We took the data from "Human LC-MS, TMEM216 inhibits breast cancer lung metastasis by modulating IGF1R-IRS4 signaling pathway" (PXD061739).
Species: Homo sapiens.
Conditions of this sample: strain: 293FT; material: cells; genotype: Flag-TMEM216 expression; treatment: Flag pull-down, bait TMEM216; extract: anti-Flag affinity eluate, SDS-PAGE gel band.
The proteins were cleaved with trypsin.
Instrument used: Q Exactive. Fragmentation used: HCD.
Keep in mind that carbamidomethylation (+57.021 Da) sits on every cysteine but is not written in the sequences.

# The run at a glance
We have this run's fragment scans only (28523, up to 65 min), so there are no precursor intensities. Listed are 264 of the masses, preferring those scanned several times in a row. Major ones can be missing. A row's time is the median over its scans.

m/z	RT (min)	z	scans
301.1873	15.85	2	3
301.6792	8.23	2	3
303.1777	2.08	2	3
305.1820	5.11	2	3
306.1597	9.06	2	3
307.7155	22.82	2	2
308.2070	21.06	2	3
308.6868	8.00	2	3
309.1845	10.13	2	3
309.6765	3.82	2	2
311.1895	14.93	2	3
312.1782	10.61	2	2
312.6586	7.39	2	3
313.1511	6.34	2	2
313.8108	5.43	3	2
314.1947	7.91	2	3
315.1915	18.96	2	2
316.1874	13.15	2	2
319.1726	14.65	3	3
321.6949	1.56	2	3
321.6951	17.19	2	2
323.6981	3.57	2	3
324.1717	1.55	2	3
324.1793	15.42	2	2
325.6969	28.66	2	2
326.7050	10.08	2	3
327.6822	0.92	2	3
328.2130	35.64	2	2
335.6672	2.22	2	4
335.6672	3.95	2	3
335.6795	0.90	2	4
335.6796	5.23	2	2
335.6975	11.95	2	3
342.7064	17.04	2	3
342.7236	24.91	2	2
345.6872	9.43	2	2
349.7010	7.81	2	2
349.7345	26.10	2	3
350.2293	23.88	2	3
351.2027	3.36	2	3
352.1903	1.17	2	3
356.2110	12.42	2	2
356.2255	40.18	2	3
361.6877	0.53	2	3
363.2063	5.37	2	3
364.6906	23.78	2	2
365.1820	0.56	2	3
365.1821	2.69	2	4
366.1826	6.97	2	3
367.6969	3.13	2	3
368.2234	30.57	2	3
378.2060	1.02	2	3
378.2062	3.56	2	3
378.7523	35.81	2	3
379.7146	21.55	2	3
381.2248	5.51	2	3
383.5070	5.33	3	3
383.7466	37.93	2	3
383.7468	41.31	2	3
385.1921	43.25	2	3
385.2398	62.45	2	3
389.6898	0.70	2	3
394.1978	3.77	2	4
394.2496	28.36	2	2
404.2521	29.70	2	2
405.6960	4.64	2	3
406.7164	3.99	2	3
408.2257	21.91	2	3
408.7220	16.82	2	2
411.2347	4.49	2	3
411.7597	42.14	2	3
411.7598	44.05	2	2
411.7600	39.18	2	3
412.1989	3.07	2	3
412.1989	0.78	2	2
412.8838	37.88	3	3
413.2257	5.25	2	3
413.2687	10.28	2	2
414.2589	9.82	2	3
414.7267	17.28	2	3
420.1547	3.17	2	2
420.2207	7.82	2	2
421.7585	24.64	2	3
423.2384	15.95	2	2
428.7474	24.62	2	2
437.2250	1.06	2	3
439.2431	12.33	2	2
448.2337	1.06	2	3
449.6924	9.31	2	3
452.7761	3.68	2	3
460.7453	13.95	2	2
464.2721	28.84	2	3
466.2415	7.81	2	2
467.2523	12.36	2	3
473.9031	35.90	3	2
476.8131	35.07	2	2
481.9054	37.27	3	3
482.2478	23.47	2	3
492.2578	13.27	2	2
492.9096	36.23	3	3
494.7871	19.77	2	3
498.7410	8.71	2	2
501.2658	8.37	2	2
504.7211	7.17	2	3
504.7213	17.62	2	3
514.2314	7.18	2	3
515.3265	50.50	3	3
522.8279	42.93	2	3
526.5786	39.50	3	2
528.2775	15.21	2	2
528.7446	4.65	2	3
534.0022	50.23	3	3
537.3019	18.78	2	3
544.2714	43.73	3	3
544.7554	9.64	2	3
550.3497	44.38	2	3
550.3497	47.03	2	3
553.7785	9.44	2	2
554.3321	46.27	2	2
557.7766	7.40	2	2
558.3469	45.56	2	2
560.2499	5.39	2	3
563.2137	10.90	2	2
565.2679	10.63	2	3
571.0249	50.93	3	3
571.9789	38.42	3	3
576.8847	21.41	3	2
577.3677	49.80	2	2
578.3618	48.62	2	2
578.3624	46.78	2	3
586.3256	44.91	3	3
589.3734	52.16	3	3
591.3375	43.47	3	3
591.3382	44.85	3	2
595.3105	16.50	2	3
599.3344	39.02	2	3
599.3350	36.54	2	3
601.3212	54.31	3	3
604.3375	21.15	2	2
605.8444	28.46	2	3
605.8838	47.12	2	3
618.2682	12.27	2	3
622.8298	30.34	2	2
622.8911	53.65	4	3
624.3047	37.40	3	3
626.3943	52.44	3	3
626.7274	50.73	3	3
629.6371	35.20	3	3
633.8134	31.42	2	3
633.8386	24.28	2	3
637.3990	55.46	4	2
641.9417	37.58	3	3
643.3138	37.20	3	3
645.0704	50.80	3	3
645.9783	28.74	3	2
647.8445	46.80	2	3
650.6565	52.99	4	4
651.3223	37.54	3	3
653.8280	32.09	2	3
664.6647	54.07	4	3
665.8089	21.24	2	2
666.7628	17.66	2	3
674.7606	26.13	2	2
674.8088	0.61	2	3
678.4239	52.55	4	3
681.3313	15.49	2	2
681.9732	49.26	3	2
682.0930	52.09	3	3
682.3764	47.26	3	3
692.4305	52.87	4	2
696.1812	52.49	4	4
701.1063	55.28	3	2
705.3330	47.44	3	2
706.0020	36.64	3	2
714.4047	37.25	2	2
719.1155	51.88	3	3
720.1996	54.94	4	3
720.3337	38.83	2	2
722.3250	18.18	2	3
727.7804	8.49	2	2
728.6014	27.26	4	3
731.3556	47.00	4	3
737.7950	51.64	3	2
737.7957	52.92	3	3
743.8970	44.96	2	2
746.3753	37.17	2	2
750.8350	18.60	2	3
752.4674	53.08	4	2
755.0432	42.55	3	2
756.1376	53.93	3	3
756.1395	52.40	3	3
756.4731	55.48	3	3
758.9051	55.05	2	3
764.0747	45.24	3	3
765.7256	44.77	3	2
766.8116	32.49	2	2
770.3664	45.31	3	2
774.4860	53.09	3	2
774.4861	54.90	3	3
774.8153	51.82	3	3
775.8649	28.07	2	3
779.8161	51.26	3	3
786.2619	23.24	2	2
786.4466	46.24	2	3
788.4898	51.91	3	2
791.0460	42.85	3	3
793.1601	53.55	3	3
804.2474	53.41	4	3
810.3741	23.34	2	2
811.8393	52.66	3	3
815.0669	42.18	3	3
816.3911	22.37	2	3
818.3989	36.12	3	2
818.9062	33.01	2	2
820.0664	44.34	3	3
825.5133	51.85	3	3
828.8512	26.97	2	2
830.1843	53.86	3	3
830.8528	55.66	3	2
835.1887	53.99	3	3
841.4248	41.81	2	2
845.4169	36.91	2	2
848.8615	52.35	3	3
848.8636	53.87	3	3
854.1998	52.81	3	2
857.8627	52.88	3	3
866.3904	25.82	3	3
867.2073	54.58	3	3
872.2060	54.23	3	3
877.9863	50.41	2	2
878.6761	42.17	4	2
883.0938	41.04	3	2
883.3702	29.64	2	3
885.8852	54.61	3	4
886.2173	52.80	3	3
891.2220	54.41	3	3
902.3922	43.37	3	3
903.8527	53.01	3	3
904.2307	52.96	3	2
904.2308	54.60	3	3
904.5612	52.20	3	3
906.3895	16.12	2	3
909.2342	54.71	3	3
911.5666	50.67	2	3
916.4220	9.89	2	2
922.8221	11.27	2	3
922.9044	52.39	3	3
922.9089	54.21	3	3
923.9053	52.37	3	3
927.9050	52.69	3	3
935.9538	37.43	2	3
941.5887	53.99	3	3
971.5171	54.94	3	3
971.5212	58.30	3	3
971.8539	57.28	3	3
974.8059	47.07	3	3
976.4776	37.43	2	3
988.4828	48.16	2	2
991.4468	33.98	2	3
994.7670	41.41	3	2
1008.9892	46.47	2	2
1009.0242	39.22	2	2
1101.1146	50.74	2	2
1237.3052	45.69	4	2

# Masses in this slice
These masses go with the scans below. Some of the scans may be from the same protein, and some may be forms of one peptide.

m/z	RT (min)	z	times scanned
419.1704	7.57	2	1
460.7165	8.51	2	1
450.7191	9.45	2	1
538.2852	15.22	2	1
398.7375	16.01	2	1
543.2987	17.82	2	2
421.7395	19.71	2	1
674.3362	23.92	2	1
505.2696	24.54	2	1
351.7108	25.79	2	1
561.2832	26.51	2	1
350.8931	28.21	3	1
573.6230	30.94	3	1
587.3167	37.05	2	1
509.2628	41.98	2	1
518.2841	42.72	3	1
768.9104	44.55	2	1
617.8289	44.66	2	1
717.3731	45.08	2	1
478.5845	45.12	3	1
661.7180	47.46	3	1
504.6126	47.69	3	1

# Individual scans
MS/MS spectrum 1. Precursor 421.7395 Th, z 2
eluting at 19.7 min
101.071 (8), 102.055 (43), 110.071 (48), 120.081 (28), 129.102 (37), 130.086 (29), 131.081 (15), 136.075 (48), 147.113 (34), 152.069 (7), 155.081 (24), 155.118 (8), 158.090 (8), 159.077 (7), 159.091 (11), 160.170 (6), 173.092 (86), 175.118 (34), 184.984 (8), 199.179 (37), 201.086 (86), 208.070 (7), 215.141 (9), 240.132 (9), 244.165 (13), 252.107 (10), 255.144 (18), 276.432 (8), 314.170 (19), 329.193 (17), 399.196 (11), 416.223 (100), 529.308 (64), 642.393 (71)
Explained peaks:
  175.118 y1
  329.193 y3
  416.223 y4
  529.308 y5
  642.393 y6
  201.086 b2
  314.170 b3
  158.090 y1-NH3
  255.144 y2-NH3
  399.196 y4-NH3
  173.092 a2
  155.081 internal-GP
  102.055 immonium E
Call: AELISGPR (secure)
Source protein: Vitamin K-dependent gamma-carboxylase (GGCX, P38435)

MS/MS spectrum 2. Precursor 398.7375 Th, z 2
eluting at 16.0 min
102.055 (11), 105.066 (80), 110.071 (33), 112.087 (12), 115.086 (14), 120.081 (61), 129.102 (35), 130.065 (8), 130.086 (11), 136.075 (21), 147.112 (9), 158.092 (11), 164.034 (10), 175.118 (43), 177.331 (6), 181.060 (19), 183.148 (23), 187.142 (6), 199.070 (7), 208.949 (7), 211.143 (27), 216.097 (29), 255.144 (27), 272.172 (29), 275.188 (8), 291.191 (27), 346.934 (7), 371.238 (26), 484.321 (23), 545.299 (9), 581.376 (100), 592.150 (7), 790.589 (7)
Explained peaks:
  175.118 y1
  272.172 y2
  371.238 y3
  484.321 y4
  581.376 y5
  291.191 y5++
  216.097 b2
  158.092 y1-NH3
  255.144 y2-NH3
  199.070 b2-NH3
  183.148 internal-PL-CO
  211.143 internal-PL
  112.087 immonium R-NH3
Call: SQPLVPR (secure)
Source protein: Mediator of RNA polymerase II transcription subunit 23 (MED23, Q9ULK4)

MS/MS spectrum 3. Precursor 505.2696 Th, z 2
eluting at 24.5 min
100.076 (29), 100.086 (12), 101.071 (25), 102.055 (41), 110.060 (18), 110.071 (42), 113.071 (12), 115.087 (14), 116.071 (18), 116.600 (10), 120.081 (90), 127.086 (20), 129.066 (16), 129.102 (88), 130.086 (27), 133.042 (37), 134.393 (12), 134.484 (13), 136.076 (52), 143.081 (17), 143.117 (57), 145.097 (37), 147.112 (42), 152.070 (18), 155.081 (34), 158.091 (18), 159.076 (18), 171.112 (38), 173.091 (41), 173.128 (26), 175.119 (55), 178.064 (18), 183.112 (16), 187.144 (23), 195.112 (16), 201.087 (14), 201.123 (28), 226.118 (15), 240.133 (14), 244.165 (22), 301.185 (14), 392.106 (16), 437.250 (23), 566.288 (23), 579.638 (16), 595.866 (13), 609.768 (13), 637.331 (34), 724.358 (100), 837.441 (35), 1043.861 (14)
Explained peaks:
  175.119 y1
  437.250 y3
  566.288 y4
  637.331 y5
  724.358 y6
  837.441 y7
  173.091 b2
  158.091 y1-NH3
  155.081 b2-H2O
  145.097 a2
  102.055 immonium E
  136.076 immonium Y
Call: ATLSAEVYR (secure)
Source protein: Nucleolar protein 11 (NOL11, Q9H8H0)

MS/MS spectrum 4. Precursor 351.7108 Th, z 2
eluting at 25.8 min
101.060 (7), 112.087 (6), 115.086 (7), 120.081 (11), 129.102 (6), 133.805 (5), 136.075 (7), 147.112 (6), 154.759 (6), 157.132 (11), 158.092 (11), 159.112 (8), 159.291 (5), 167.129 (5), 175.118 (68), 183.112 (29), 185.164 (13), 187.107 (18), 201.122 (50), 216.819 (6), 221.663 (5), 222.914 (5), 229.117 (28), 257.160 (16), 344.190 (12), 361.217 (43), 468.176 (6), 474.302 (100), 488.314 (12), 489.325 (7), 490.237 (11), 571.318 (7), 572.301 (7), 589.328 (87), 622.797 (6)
Explained peaks: none made
Call: no confident match

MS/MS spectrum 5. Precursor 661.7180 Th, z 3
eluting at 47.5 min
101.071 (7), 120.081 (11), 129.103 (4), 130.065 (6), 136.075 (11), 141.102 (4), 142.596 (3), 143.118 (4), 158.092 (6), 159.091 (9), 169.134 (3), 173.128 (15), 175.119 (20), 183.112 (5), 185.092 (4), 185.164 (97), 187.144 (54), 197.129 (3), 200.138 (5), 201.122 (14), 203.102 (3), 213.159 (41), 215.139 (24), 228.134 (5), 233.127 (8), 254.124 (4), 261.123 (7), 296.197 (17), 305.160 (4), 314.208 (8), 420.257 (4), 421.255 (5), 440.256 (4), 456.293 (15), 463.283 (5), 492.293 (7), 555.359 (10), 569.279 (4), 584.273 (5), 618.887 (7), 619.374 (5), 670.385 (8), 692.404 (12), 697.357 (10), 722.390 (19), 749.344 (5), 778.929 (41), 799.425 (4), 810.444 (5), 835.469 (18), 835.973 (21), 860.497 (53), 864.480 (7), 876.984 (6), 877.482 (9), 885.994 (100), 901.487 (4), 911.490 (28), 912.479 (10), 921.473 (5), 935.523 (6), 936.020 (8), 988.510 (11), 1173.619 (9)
Explained peaks:
  175.119 y1
  421.255 y3
  492.293 y4
  692.404 y6
  860.497 y8
  1173.619 y11
  722.390 y13++
  778.929 y14++
  835.469 y15++
  885.994 y16++
  935.523 y17++
  213.159 b2
  314.208 b3
  158.092 y1-NH3
  305.160 y2-NH3
  876.984 y16-H2O++
  877.482 y16-NH3++
  296.197 b3-H2O
  185.164 a2
  173.128 internal-VT-CO
  183.112 internal-VT-H2O
  187.144 internal-TL-CO
  197.129 internal-TL-H2O
  200.138 internal-LN-CO
  201.122 internal-VT
  215.139 internal-TL
  228.134 internal-LN
  120.081 immonium F
  835.973 y15++ iso1
  936.020 y17++ iso1
Call: LVTLLNRPTDPASLAVFR (secure)
Source protein: Vitamin K-dependent gamma-carboxylase (GGCX, P38435)

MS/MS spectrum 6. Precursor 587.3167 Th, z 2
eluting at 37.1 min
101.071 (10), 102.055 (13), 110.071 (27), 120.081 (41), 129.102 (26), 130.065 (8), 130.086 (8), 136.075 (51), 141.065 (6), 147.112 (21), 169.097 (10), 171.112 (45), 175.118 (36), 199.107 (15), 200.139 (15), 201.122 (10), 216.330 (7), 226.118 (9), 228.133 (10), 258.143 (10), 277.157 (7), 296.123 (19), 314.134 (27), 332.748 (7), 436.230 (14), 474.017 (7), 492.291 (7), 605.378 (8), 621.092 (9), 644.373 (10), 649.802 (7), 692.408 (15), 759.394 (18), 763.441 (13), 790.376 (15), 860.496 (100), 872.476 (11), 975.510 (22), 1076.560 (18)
Against scan 5, this peptide measures about 809.51 Da lighter. Shared peaks include that scan's y1, y4, y6 and y8.
Explained peaks:
  175.118 y1
  492.291 y4
  605.378 y5
  692.408 y6
  763.441 y7
  860.496 y8
  975.510 y9
  1076.560 y10
  199.107 b2
  314.134 b3
  296.123 b3-H2O
  171.112 a2
  169.097 internal-PA
  201.122 internal-SL
  120.081 immonium F
Call: PTDPASLAVFR (secure)
Source protein: Vitamin K-dependent gamma-carboxylase (GGCX, P38435)

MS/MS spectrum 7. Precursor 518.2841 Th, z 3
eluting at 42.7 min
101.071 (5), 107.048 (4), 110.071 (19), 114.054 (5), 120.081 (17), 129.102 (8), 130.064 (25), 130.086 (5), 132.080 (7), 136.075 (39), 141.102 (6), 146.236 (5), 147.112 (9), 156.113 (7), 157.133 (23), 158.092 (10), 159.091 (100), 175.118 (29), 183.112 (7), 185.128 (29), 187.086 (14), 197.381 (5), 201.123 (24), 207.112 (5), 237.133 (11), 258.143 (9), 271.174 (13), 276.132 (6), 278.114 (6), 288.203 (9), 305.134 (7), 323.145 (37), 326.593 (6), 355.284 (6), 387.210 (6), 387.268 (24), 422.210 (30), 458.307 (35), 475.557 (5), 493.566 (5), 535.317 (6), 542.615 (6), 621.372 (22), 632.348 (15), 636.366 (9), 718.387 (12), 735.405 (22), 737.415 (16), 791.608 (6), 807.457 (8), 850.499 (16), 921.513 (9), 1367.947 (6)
Explained peaks:
  175.118 y1
  288.203 y2
  387.268 y3
  458.307 y4
  621.372 y5
  735.405 y6
  323.145 b3
  422.210 b4
  632.348 b6
  271.174 y2-NH3
  718.387 y6-NH3
  305.134 b3-H2O
  158.092 a2
  237.133 internal-HV
  278.114 internal-NY
  110.071 immonium H
  136.075 immonium Y
  159.091 immonium W
Call: NAHVPLWNYAVLR (secure)
Source protein: Vitamin K-dependent gamma-carboxylase (GGCX, P38435)

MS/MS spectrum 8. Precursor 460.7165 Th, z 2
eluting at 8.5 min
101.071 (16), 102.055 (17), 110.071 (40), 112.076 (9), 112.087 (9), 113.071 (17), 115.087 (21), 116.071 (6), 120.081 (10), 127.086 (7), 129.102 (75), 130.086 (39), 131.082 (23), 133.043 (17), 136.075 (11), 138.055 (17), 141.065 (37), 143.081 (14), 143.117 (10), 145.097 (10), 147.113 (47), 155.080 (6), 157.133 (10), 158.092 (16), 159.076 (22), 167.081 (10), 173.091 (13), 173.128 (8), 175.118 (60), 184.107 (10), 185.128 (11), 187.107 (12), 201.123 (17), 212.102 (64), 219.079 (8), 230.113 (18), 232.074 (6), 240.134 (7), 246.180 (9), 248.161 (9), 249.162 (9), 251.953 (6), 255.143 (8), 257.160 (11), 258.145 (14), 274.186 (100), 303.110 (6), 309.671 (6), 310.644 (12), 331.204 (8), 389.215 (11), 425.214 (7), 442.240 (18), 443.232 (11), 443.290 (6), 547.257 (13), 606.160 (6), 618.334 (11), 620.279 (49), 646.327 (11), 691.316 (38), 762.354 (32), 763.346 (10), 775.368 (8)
Explained peaks:
  175.118 y1
  274.186 y2
  389.215 y3
  620.279 y5
  310.644 y5++
  691.316 y6
  762.354 y7
  159.076 b2
  230.113 b3
  158.092 y1-NH3
  257.160 y2-NH3
  442.240 y4-H2O
  141.065 b2-H2O
  212.102 b3-H2O
  131.082 a2
  115.087 internal-AA-CO
  143.081 internal-AA
  145.097 internal-TA-CO
  155.080 internal-TA-H2O
  173.091 internal-TA
  232.074 internal-AC
  303.110 internal-AAC
  112.087 immonium R-NH3
  133.043 immonium C(cam)
Call: GTAACADVR (secure)
Source protein: Vacuolar protein sorting-associated protein 52 homolog (VPS52, Q8N1B4)

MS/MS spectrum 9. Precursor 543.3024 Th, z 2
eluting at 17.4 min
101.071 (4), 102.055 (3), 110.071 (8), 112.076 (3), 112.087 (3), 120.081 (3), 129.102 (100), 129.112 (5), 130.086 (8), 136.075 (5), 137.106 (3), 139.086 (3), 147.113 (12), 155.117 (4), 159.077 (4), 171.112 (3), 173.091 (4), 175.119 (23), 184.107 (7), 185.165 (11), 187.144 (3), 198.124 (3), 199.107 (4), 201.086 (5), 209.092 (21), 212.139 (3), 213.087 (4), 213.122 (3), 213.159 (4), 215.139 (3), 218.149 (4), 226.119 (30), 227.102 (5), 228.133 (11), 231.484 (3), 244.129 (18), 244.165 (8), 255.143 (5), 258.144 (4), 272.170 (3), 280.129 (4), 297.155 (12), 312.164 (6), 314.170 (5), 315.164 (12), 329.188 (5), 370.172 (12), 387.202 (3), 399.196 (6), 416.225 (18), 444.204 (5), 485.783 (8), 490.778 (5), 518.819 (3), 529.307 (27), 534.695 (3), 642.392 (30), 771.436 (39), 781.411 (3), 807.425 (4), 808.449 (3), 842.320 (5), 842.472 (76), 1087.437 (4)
Compared with scan 1, the neutral mass is about 243.13 Da heavier. Shared peaks include scan 1's y1, y3, y4, y5 and y6. Moved by the same mass: that scan's b2 to 444.204 (b4 here).
Explained peaks:
  175.119 y1
  272.170 y2
  329.188 y3
  416.225 y4
  529.307 y5
  642.392 y6
  771.436 y7
  842.472 y8
  485.783 y9++
  244.129 b2
  315.164 b3
  444.204 b4
  255.143 y2-NH3
  312.164 y3-NH3
  399.196 y4-NH3
  226.119 b2-H2O
  227.102 b2-NH3
  297.155 b3-H2O
  173.091 internal-AE-CO
  201.086 internal-AE
  258.144 internal-ISG
  314.170 internal-AEL
  102.055 immonium E
  112.087 immonium R-NH3
  129.112 immonium R
Call: DKAELISGPR (secure)
Source protein: Vitamin K-dependent gamma-carboxylase (GGCX, P38435)

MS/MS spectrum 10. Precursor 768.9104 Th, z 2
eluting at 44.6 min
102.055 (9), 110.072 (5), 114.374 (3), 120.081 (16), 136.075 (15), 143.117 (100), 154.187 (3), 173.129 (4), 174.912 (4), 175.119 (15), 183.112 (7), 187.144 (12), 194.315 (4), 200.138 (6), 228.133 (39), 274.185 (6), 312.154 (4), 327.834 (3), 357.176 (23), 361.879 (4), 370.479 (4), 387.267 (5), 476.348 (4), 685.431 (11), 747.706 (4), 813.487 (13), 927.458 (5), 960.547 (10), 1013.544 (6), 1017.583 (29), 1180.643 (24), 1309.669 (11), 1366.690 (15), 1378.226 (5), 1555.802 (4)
Explained peaks: none made
Call: none found

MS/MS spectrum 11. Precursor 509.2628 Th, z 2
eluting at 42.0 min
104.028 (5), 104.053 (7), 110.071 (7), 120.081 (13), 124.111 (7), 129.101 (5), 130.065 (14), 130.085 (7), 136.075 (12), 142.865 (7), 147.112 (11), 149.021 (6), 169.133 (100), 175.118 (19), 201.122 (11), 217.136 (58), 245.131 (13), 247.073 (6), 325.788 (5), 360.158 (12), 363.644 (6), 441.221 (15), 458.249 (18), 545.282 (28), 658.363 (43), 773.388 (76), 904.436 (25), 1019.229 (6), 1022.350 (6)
Explained peaks:
  175.118 y1
  458.249 y3
  545.282 y4
  658.363 y5
  773.388 y6
  904.436 y7
  245.131 b2
  360.158 b3
  441.221 y3-NH3
  217.136 a2
  201.122 internal-LS
  247.073 internal-MD
  104.053 immonium M
Call: LMDLSPWR (secure)
Source protein: Vitamin K-dependent gamma-carboxylase (GGCX, P38435)

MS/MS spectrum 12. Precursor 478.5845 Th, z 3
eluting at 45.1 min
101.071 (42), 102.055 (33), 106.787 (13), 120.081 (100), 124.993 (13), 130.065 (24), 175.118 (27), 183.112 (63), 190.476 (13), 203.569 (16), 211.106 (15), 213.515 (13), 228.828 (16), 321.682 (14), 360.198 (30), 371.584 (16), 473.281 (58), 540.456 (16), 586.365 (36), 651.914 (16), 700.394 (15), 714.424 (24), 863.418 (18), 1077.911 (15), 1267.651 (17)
Explained peaks:
  175.118 y1
  360.198 y3
  473.281 y4
  586.365 y5
  714.424 y6
  211.106 b2-H2O
  102.055 a1
  101.071 immonium Q
  120.081 immonium F
Call: EVESFQQLLNAR (probable)
Source protein: Vacuolar protein sorting-associated protein 52 homolog (VPS52, Q8N1B4)

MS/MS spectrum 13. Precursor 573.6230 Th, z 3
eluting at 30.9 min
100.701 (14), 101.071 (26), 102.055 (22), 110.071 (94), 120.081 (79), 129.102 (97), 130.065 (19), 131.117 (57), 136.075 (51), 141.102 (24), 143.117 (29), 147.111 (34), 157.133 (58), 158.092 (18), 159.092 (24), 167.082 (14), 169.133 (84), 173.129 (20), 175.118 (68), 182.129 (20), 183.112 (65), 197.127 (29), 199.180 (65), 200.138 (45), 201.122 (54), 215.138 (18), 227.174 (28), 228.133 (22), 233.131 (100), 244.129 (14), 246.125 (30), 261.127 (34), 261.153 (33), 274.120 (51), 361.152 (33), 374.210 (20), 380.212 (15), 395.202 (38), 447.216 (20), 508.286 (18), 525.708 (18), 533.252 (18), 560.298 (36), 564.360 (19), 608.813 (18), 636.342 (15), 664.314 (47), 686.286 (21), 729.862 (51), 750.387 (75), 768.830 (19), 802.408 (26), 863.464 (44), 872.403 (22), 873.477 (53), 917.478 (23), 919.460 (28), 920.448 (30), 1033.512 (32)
Explained peaks:
  175.118 y1
  395.202 y3
  508.286 y4
  636.342 y5
  750.387 y6
  863.464 y7
  608.813 y10++
  729.862 y12++
  261.127 b2
  374.210 b3
  158.092 y1-NH3
  664.314 y11-H2O++
  197.127 b2-CH4SO
  533.252 b9-H2O++
  233.131 a2
  101.071 immonium Q
  102.055 immonium E
  110.071 immonium H
  136.075 immonium Y
Call: M(+15.99)LLETDHINQIGYR (secure)
Source protein: Mediator of RNA polymerase II transcription subunit 23 (MED23, Q9ULK4)

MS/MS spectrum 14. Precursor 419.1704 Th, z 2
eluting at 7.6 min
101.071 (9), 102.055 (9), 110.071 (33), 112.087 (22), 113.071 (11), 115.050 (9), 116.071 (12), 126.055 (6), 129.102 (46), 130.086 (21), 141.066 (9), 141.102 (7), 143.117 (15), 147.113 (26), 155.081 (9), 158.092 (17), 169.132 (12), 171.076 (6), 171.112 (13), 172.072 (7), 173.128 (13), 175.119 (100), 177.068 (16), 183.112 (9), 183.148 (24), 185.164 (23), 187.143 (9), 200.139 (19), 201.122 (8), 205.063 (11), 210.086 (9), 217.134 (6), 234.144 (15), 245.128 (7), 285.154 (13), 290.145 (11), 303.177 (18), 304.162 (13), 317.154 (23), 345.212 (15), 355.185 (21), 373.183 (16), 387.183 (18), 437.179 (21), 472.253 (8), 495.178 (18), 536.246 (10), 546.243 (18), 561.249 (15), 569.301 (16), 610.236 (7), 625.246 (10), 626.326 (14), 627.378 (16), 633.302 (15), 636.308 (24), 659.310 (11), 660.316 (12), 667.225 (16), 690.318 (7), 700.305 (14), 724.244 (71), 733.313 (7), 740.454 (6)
Explained peaks:
  175.119 y1
  495.178 y3
  667.225 y5
  724.244 y6
  171.112 b2
  158.092 y1-NH3
  143.117 a2
  200.139 a3
  112.087 immonium R-NH3
Call: IGGDCCR (probable)
Source protein: Diacylglycerol lipase-beta (DAGLB, Q8NCG7)

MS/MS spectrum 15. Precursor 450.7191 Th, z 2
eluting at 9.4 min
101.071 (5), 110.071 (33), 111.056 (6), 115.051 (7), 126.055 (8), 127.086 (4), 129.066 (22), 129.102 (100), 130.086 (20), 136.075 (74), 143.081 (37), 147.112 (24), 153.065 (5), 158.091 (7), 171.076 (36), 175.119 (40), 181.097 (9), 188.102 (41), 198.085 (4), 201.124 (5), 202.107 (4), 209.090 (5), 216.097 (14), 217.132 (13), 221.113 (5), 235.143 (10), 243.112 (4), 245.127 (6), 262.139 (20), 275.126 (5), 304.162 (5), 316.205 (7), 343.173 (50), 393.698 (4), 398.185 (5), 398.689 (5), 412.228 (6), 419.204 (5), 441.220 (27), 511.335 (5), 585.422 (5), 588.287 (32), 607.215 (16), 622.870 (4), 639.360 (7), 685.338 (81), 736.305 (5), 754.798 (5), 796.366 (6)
Explained peaks:
  175.119 y1
  304.162 y2
  441.220 y3
  588.287 y4
  685.338 y5
  343.173 y5++
  393.698 y6++
  216.097 b2
  158.091 y1-NH3
  198.085 b2-H2O
  188.102 a2
  110.071 immonium H
Call: NTPFHER (secure)
Source protein: Vitamin K-dependent gamma-carboxylase (GGCX, P38435)

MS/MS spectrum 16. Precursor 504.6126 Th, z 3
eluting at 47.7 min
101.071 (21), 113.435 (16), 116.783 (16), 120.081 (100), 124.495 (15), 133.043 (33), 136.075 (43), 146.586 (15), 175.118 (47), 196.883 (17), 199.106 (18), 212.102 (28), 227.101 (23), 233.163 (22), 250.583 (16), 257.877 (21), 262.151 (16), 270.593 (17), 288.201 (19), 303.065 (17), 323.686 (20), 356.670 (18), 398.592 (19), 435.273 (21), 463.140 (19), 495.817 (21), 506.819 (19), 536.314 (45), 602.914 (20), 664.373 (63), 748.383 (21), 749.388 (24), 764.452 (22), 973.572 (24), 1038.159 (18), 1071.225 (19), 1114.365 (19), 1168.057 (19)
Explained peaks:
  175.118 y1
  288.201 y2
  435.273 y3
  536.314 y4
  664.373 y5
  973.572 y8
  212.102 b3
  749.388 b8
  323.686 y5-H2O++
  199.106 internal-PT
  227.101 internal-PE
  101.071 immonium Q
  120.081 immonium F
Call: GGPEPTPLVQTFLR (secure)
Source protein: Vitamin K-dependent gamma-carboxylase (GGCX, P38435)

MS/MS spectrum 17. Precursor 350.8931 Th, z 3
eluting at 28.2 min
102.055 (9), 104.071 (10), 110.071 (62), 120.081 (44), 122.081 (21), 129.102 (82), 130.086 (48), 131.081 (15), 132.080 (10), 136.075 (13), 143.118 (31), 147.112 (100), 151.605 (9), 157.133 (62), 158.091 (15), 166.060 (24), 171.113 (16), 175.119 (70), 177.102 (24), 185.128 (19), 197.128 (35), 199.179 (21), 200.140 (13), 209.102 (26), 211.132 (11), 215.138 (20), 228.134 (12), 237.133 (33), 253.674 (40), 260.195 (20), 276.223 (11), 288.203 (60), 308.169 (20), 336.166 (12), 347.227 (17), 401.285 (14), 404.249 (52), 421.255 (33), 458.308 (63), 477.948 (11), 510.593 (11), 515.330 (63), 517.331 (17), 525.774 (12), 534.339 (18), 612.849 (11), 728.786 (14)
Explained peaks:
  147.112 y1
  260.195 y2
  347.227 y3
  404.249 y4
  517.331 y5
  421.255 b4
  211.132 b4++
  534.339 b5
  129.102 y1-H2O
  130.086 y1-NH3
  308.169 internal-VHA
  110.071 immonium H
Call: LVHAIIGSLK (secure)
Source protein: Mediator of RNA polymerase II transcription subunit 23 (MED23, Q9ULK4)

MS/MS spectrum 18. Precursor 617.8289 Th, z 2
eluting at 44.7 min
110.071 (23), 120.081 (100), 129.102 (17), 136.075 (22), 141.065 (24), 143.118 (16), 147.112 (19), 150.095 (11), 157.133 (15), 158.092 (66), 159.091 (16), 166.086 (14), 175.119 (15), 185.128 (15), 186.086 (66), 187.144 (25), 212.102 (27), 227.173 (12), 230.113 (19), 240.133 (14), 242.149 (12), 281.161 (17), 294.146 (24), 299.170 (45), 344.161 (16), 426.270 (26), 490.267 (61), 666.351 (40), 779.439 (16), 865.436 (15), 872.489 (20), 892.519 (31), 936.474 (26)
Explained peaks:
  147.112 y1
  294.146 y2
  490.267 y4
  936.474 y8
  186.086 b2
  299.170 b3
  129.102 y1-H2O
  426.270 y4-CH4SO
  872.489 y8-CH4SO
  281.161 b3-H2O
  158.092 a2
  157.133 internal-AL-CO
  185.128 internal-AL
  344.161 internal-PVM(+15.99)
  120.081 immonium F
Call: NALADFLPVM(+15.99)K (secure)
Source protein: Mediator of RNA polymerase II transcription subunit 23 (MED23, Q9ULK4)

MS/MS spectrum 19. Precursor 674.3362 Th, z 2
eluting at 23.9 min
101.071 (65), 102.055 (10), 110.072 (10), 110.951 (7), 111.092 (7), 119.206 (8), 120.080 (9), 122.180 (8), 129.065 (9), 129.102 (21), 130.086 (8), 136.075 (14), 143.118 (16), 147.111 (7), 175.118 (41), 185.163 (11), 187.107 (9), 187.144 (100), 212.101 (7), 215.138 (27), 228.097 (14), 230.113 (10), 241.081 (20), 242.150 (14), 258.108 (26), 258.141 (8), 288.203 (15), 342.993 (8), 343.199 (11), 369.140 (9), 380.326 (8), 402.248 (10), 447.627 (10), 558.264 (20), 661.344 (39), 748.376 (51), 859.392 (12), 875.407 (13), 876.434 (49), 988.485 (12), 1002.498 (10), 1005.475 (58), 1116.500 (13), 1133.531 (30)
Explained peaks:
  175.118 y1
  288.203 y2
  402.248 y3
  661.344 y6
  748.376 y7
  876.434 y8
  1005.475 y9
  1133.531 y10
  215.138 b2
  343.199 b3
  1116.500 y10-NH3
  558.264 y10-H2O++
  187.144 a2
  129.065 internal-GA
  230.113 internal-QE-CO
  242.150 internal-LQ
  258.108 internal-QE
  101.071 immonium Q
  102.055 immonium E
Call: TLQEQSGAMNIR (secure)
Source protein: Vacuolar protein sorting-associated protein 52 homolog (VPS52, Q8N1B4)

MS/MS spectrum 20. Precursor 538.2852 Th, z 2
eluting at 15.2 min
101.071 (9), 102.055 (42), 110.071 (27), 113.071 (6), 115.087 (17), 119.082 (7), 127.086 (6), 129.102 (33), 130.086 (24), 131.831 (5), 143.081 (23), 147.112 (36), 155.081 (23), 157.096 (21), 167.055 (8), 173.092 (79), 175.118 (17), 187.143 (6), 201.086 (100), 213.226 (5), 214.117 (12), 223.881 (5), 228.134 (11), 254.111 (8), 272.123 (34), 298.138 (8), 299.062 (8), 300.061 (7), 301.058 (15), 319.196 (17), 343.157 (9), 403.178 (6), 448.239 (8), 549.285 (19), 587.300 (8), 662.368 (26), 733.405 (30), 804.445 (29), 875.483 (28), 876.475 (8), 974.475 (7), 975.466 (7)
Explained peaks:
  147.112 y1
  319.196 y3
  448.239 y4
  549.285 y5
  662.368 y6
  733.405 y7
  804.445 y8
  875.483 y9
  201.086 b2
  272.123 b3
  343.157 b4
  129.102 y1-H2O
  130.086 y1-NH3
  254.111 b3-H2O
  173.092 a2
  115.087 internal-AA-CO
  143.081 internal-AA
  214.117 internal-AAA
  403.178 internal-TETA
  102.055 immonium E
Call: AEAAALTETAK (secure)
Source protein: ATP-binding cassette sub-family C member 4 (ABCC4, O15439)

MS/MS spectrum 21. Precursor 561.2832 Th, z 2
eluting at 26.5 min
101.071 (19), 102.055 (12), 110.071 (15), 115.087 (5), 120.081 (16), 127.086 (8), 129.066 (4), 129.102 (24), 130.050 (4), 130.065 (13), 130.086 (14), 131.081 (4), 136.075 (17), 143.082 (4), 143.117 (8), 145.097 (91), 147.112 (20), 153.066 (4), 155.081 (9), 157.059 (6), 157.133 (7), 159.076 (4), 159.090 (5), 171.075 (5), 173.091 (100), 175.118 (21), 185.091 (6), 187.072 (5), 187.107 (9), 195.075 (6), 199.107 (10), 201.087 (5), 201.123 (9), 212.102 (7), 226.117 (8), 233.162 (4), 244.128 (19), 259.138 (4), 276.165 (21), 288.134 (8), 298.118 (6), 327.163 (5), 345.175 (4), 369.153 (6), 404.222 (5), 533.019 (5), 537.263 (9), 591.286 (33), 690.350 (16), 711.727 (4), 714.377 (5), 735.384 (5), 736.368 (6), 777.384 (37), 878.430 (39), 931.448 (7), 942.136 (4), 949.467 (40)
Explained peaks:
  175.118 y1
  276.165 y2
  591.286 y4
  690.350 y5
  777.384 y6
  878.430 y7
  949.467 y8
  173.091 b2
  244.128 b3
  345.175 b4
  259.138 y2-NH3
  931.448 y8-H2O
  155.081 b2-H2O
  226.117 b3-H2O
  327.163 b4-H2O
  145.097 a2
  115.087 internal-AA-CO
  143.082 internal-AA
  187.107 internal-SV
  102.055 immonium E
  159.090 immonium W
Call: TAATSVWETR (secure)
Source protein: Diacylglycerol lipase-beta (DAGLB, Q8NCG7)

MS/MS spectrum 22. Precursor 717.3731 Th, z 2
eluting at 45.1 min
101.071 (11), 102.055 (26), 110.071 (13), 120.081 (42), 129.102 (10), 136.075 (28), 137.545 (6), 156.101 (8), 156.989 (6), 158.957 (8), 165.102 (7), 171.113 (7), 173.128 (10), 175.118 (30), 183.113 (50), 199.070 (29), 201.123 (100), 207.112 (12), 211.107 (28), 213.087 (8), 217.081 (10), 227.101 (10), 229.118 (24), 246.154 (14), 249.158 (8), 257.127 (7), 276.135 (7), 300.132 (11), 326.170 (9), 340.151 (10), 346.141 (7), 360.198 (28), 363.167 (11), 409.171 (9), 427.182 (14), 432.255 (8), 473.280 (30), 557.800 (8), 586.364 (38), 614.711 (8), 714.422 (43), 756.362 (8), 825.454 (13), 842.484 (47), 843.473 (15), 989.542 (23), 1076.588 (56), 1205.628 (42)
Same neutral mass as scan 12, in a different charge state and at about the same time. The peaks in common include that scan's y1, y3, y4, y5 and y6.
Explained peaks:
  175.118 y1
  246.154 y2
  360.198 y3
  473.280 y4
  586.364 y5
  714.422 y6
  842.484 y7
  989.542 y8
  1076.588 y9
  1205.628 y10
  229.118 b2
  825.454 y7-NH3
  211.107 b2-H2O
  340.151 b3-H2O
  427.182 b4-H2O
  102.055 a1
  201.123 a2
  199.070 internal-ES-H2O
  217.081 internal-ES
  276.135 internal-FQ
  363.167 internal-SFQ
  101.071 immonium Q
  120.081 immonium F
Call: EVESFQQLLNAR (secure)
Source protein: Vacuolar protein sorting-associated protein 52 homolog (VPS52, Q8N1B4)

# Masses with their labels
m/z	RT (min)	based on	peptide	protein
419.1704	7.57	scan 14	IGGDCCR	DAGLB
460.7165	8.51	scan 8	GTAACADVR	VPS52
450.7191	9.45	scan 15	NTPFHER	GGCX
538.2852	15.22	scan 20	AEAAALTETAK	ABCC4
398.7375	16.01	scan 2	SQPLVPR	MED23
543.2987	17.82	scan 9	DKAELISGPR	GGCX
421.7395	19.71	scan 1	AELISGPR	GGCX
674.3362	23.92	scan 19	TLQEQSGAMNIR	VPS52
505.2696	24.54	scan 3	ATLSAEVYR	NOL11
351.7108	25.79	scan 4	unlabelled	-
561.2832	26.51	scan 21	TAATSVWETR	DAGLB
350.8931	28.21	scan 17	LVHAIIGSLK	MED23
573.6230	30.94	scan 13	M(+15.99)LLETDHINQIGYR	MED23
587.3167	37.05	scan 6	PTDPASLAVFR	GGCX
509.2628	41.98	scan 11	LMDLSPWR	GGCX
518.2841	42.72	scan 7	NAHVPLWNYAVLR	GGCX
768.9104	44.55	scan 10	unlabelled	-
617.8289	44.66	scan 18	NALADFLPVM(+15.99)K	MED23
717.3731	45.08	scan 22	EVESFQQLLNAR	VPS52
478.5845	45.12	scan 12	EVESFQQLLNAR	VPS52
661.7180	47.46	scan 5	LVTLLNRPTDPASLAVFR	GGCX
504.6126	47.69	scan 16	GGPEPTPLVQTFLR	GGCX

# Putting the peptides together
- Scans 1, 5, 6, 7, 9, 11, 15 and 16: 8 peptides of Vitamin K-dependent gamma-carboxylase (GGCX, P38435). These scans cover residues 20-29, 51-68, 192-204, 506-513, 648-661 and 674-680 of its 758 residues.
- Scans 2, 13, 17 and 18: 4 peptides of Mediator of RNA polymerase II transcription subunit 23 (MED23, Q9ULK4). These scans cover residues 387-397, 796-809, 1026-1035 and 1133-1139 of its 1368 residues.
- Scans 8, 12, 19 and 22: 3 peptides of Vacuolar protein sorting-associated protein 52 homolog (VPS52, Q8N1B4). These scans cover residues 146-157, 216-224 and 585-596 of its 723 residues.
- Scans 14 and 21: 2 peptides of Diacylglycerol lipase-beta (DAGLB, Q8NCG7). These scans cover residues 187-196 and 306-312 of its 672 residues.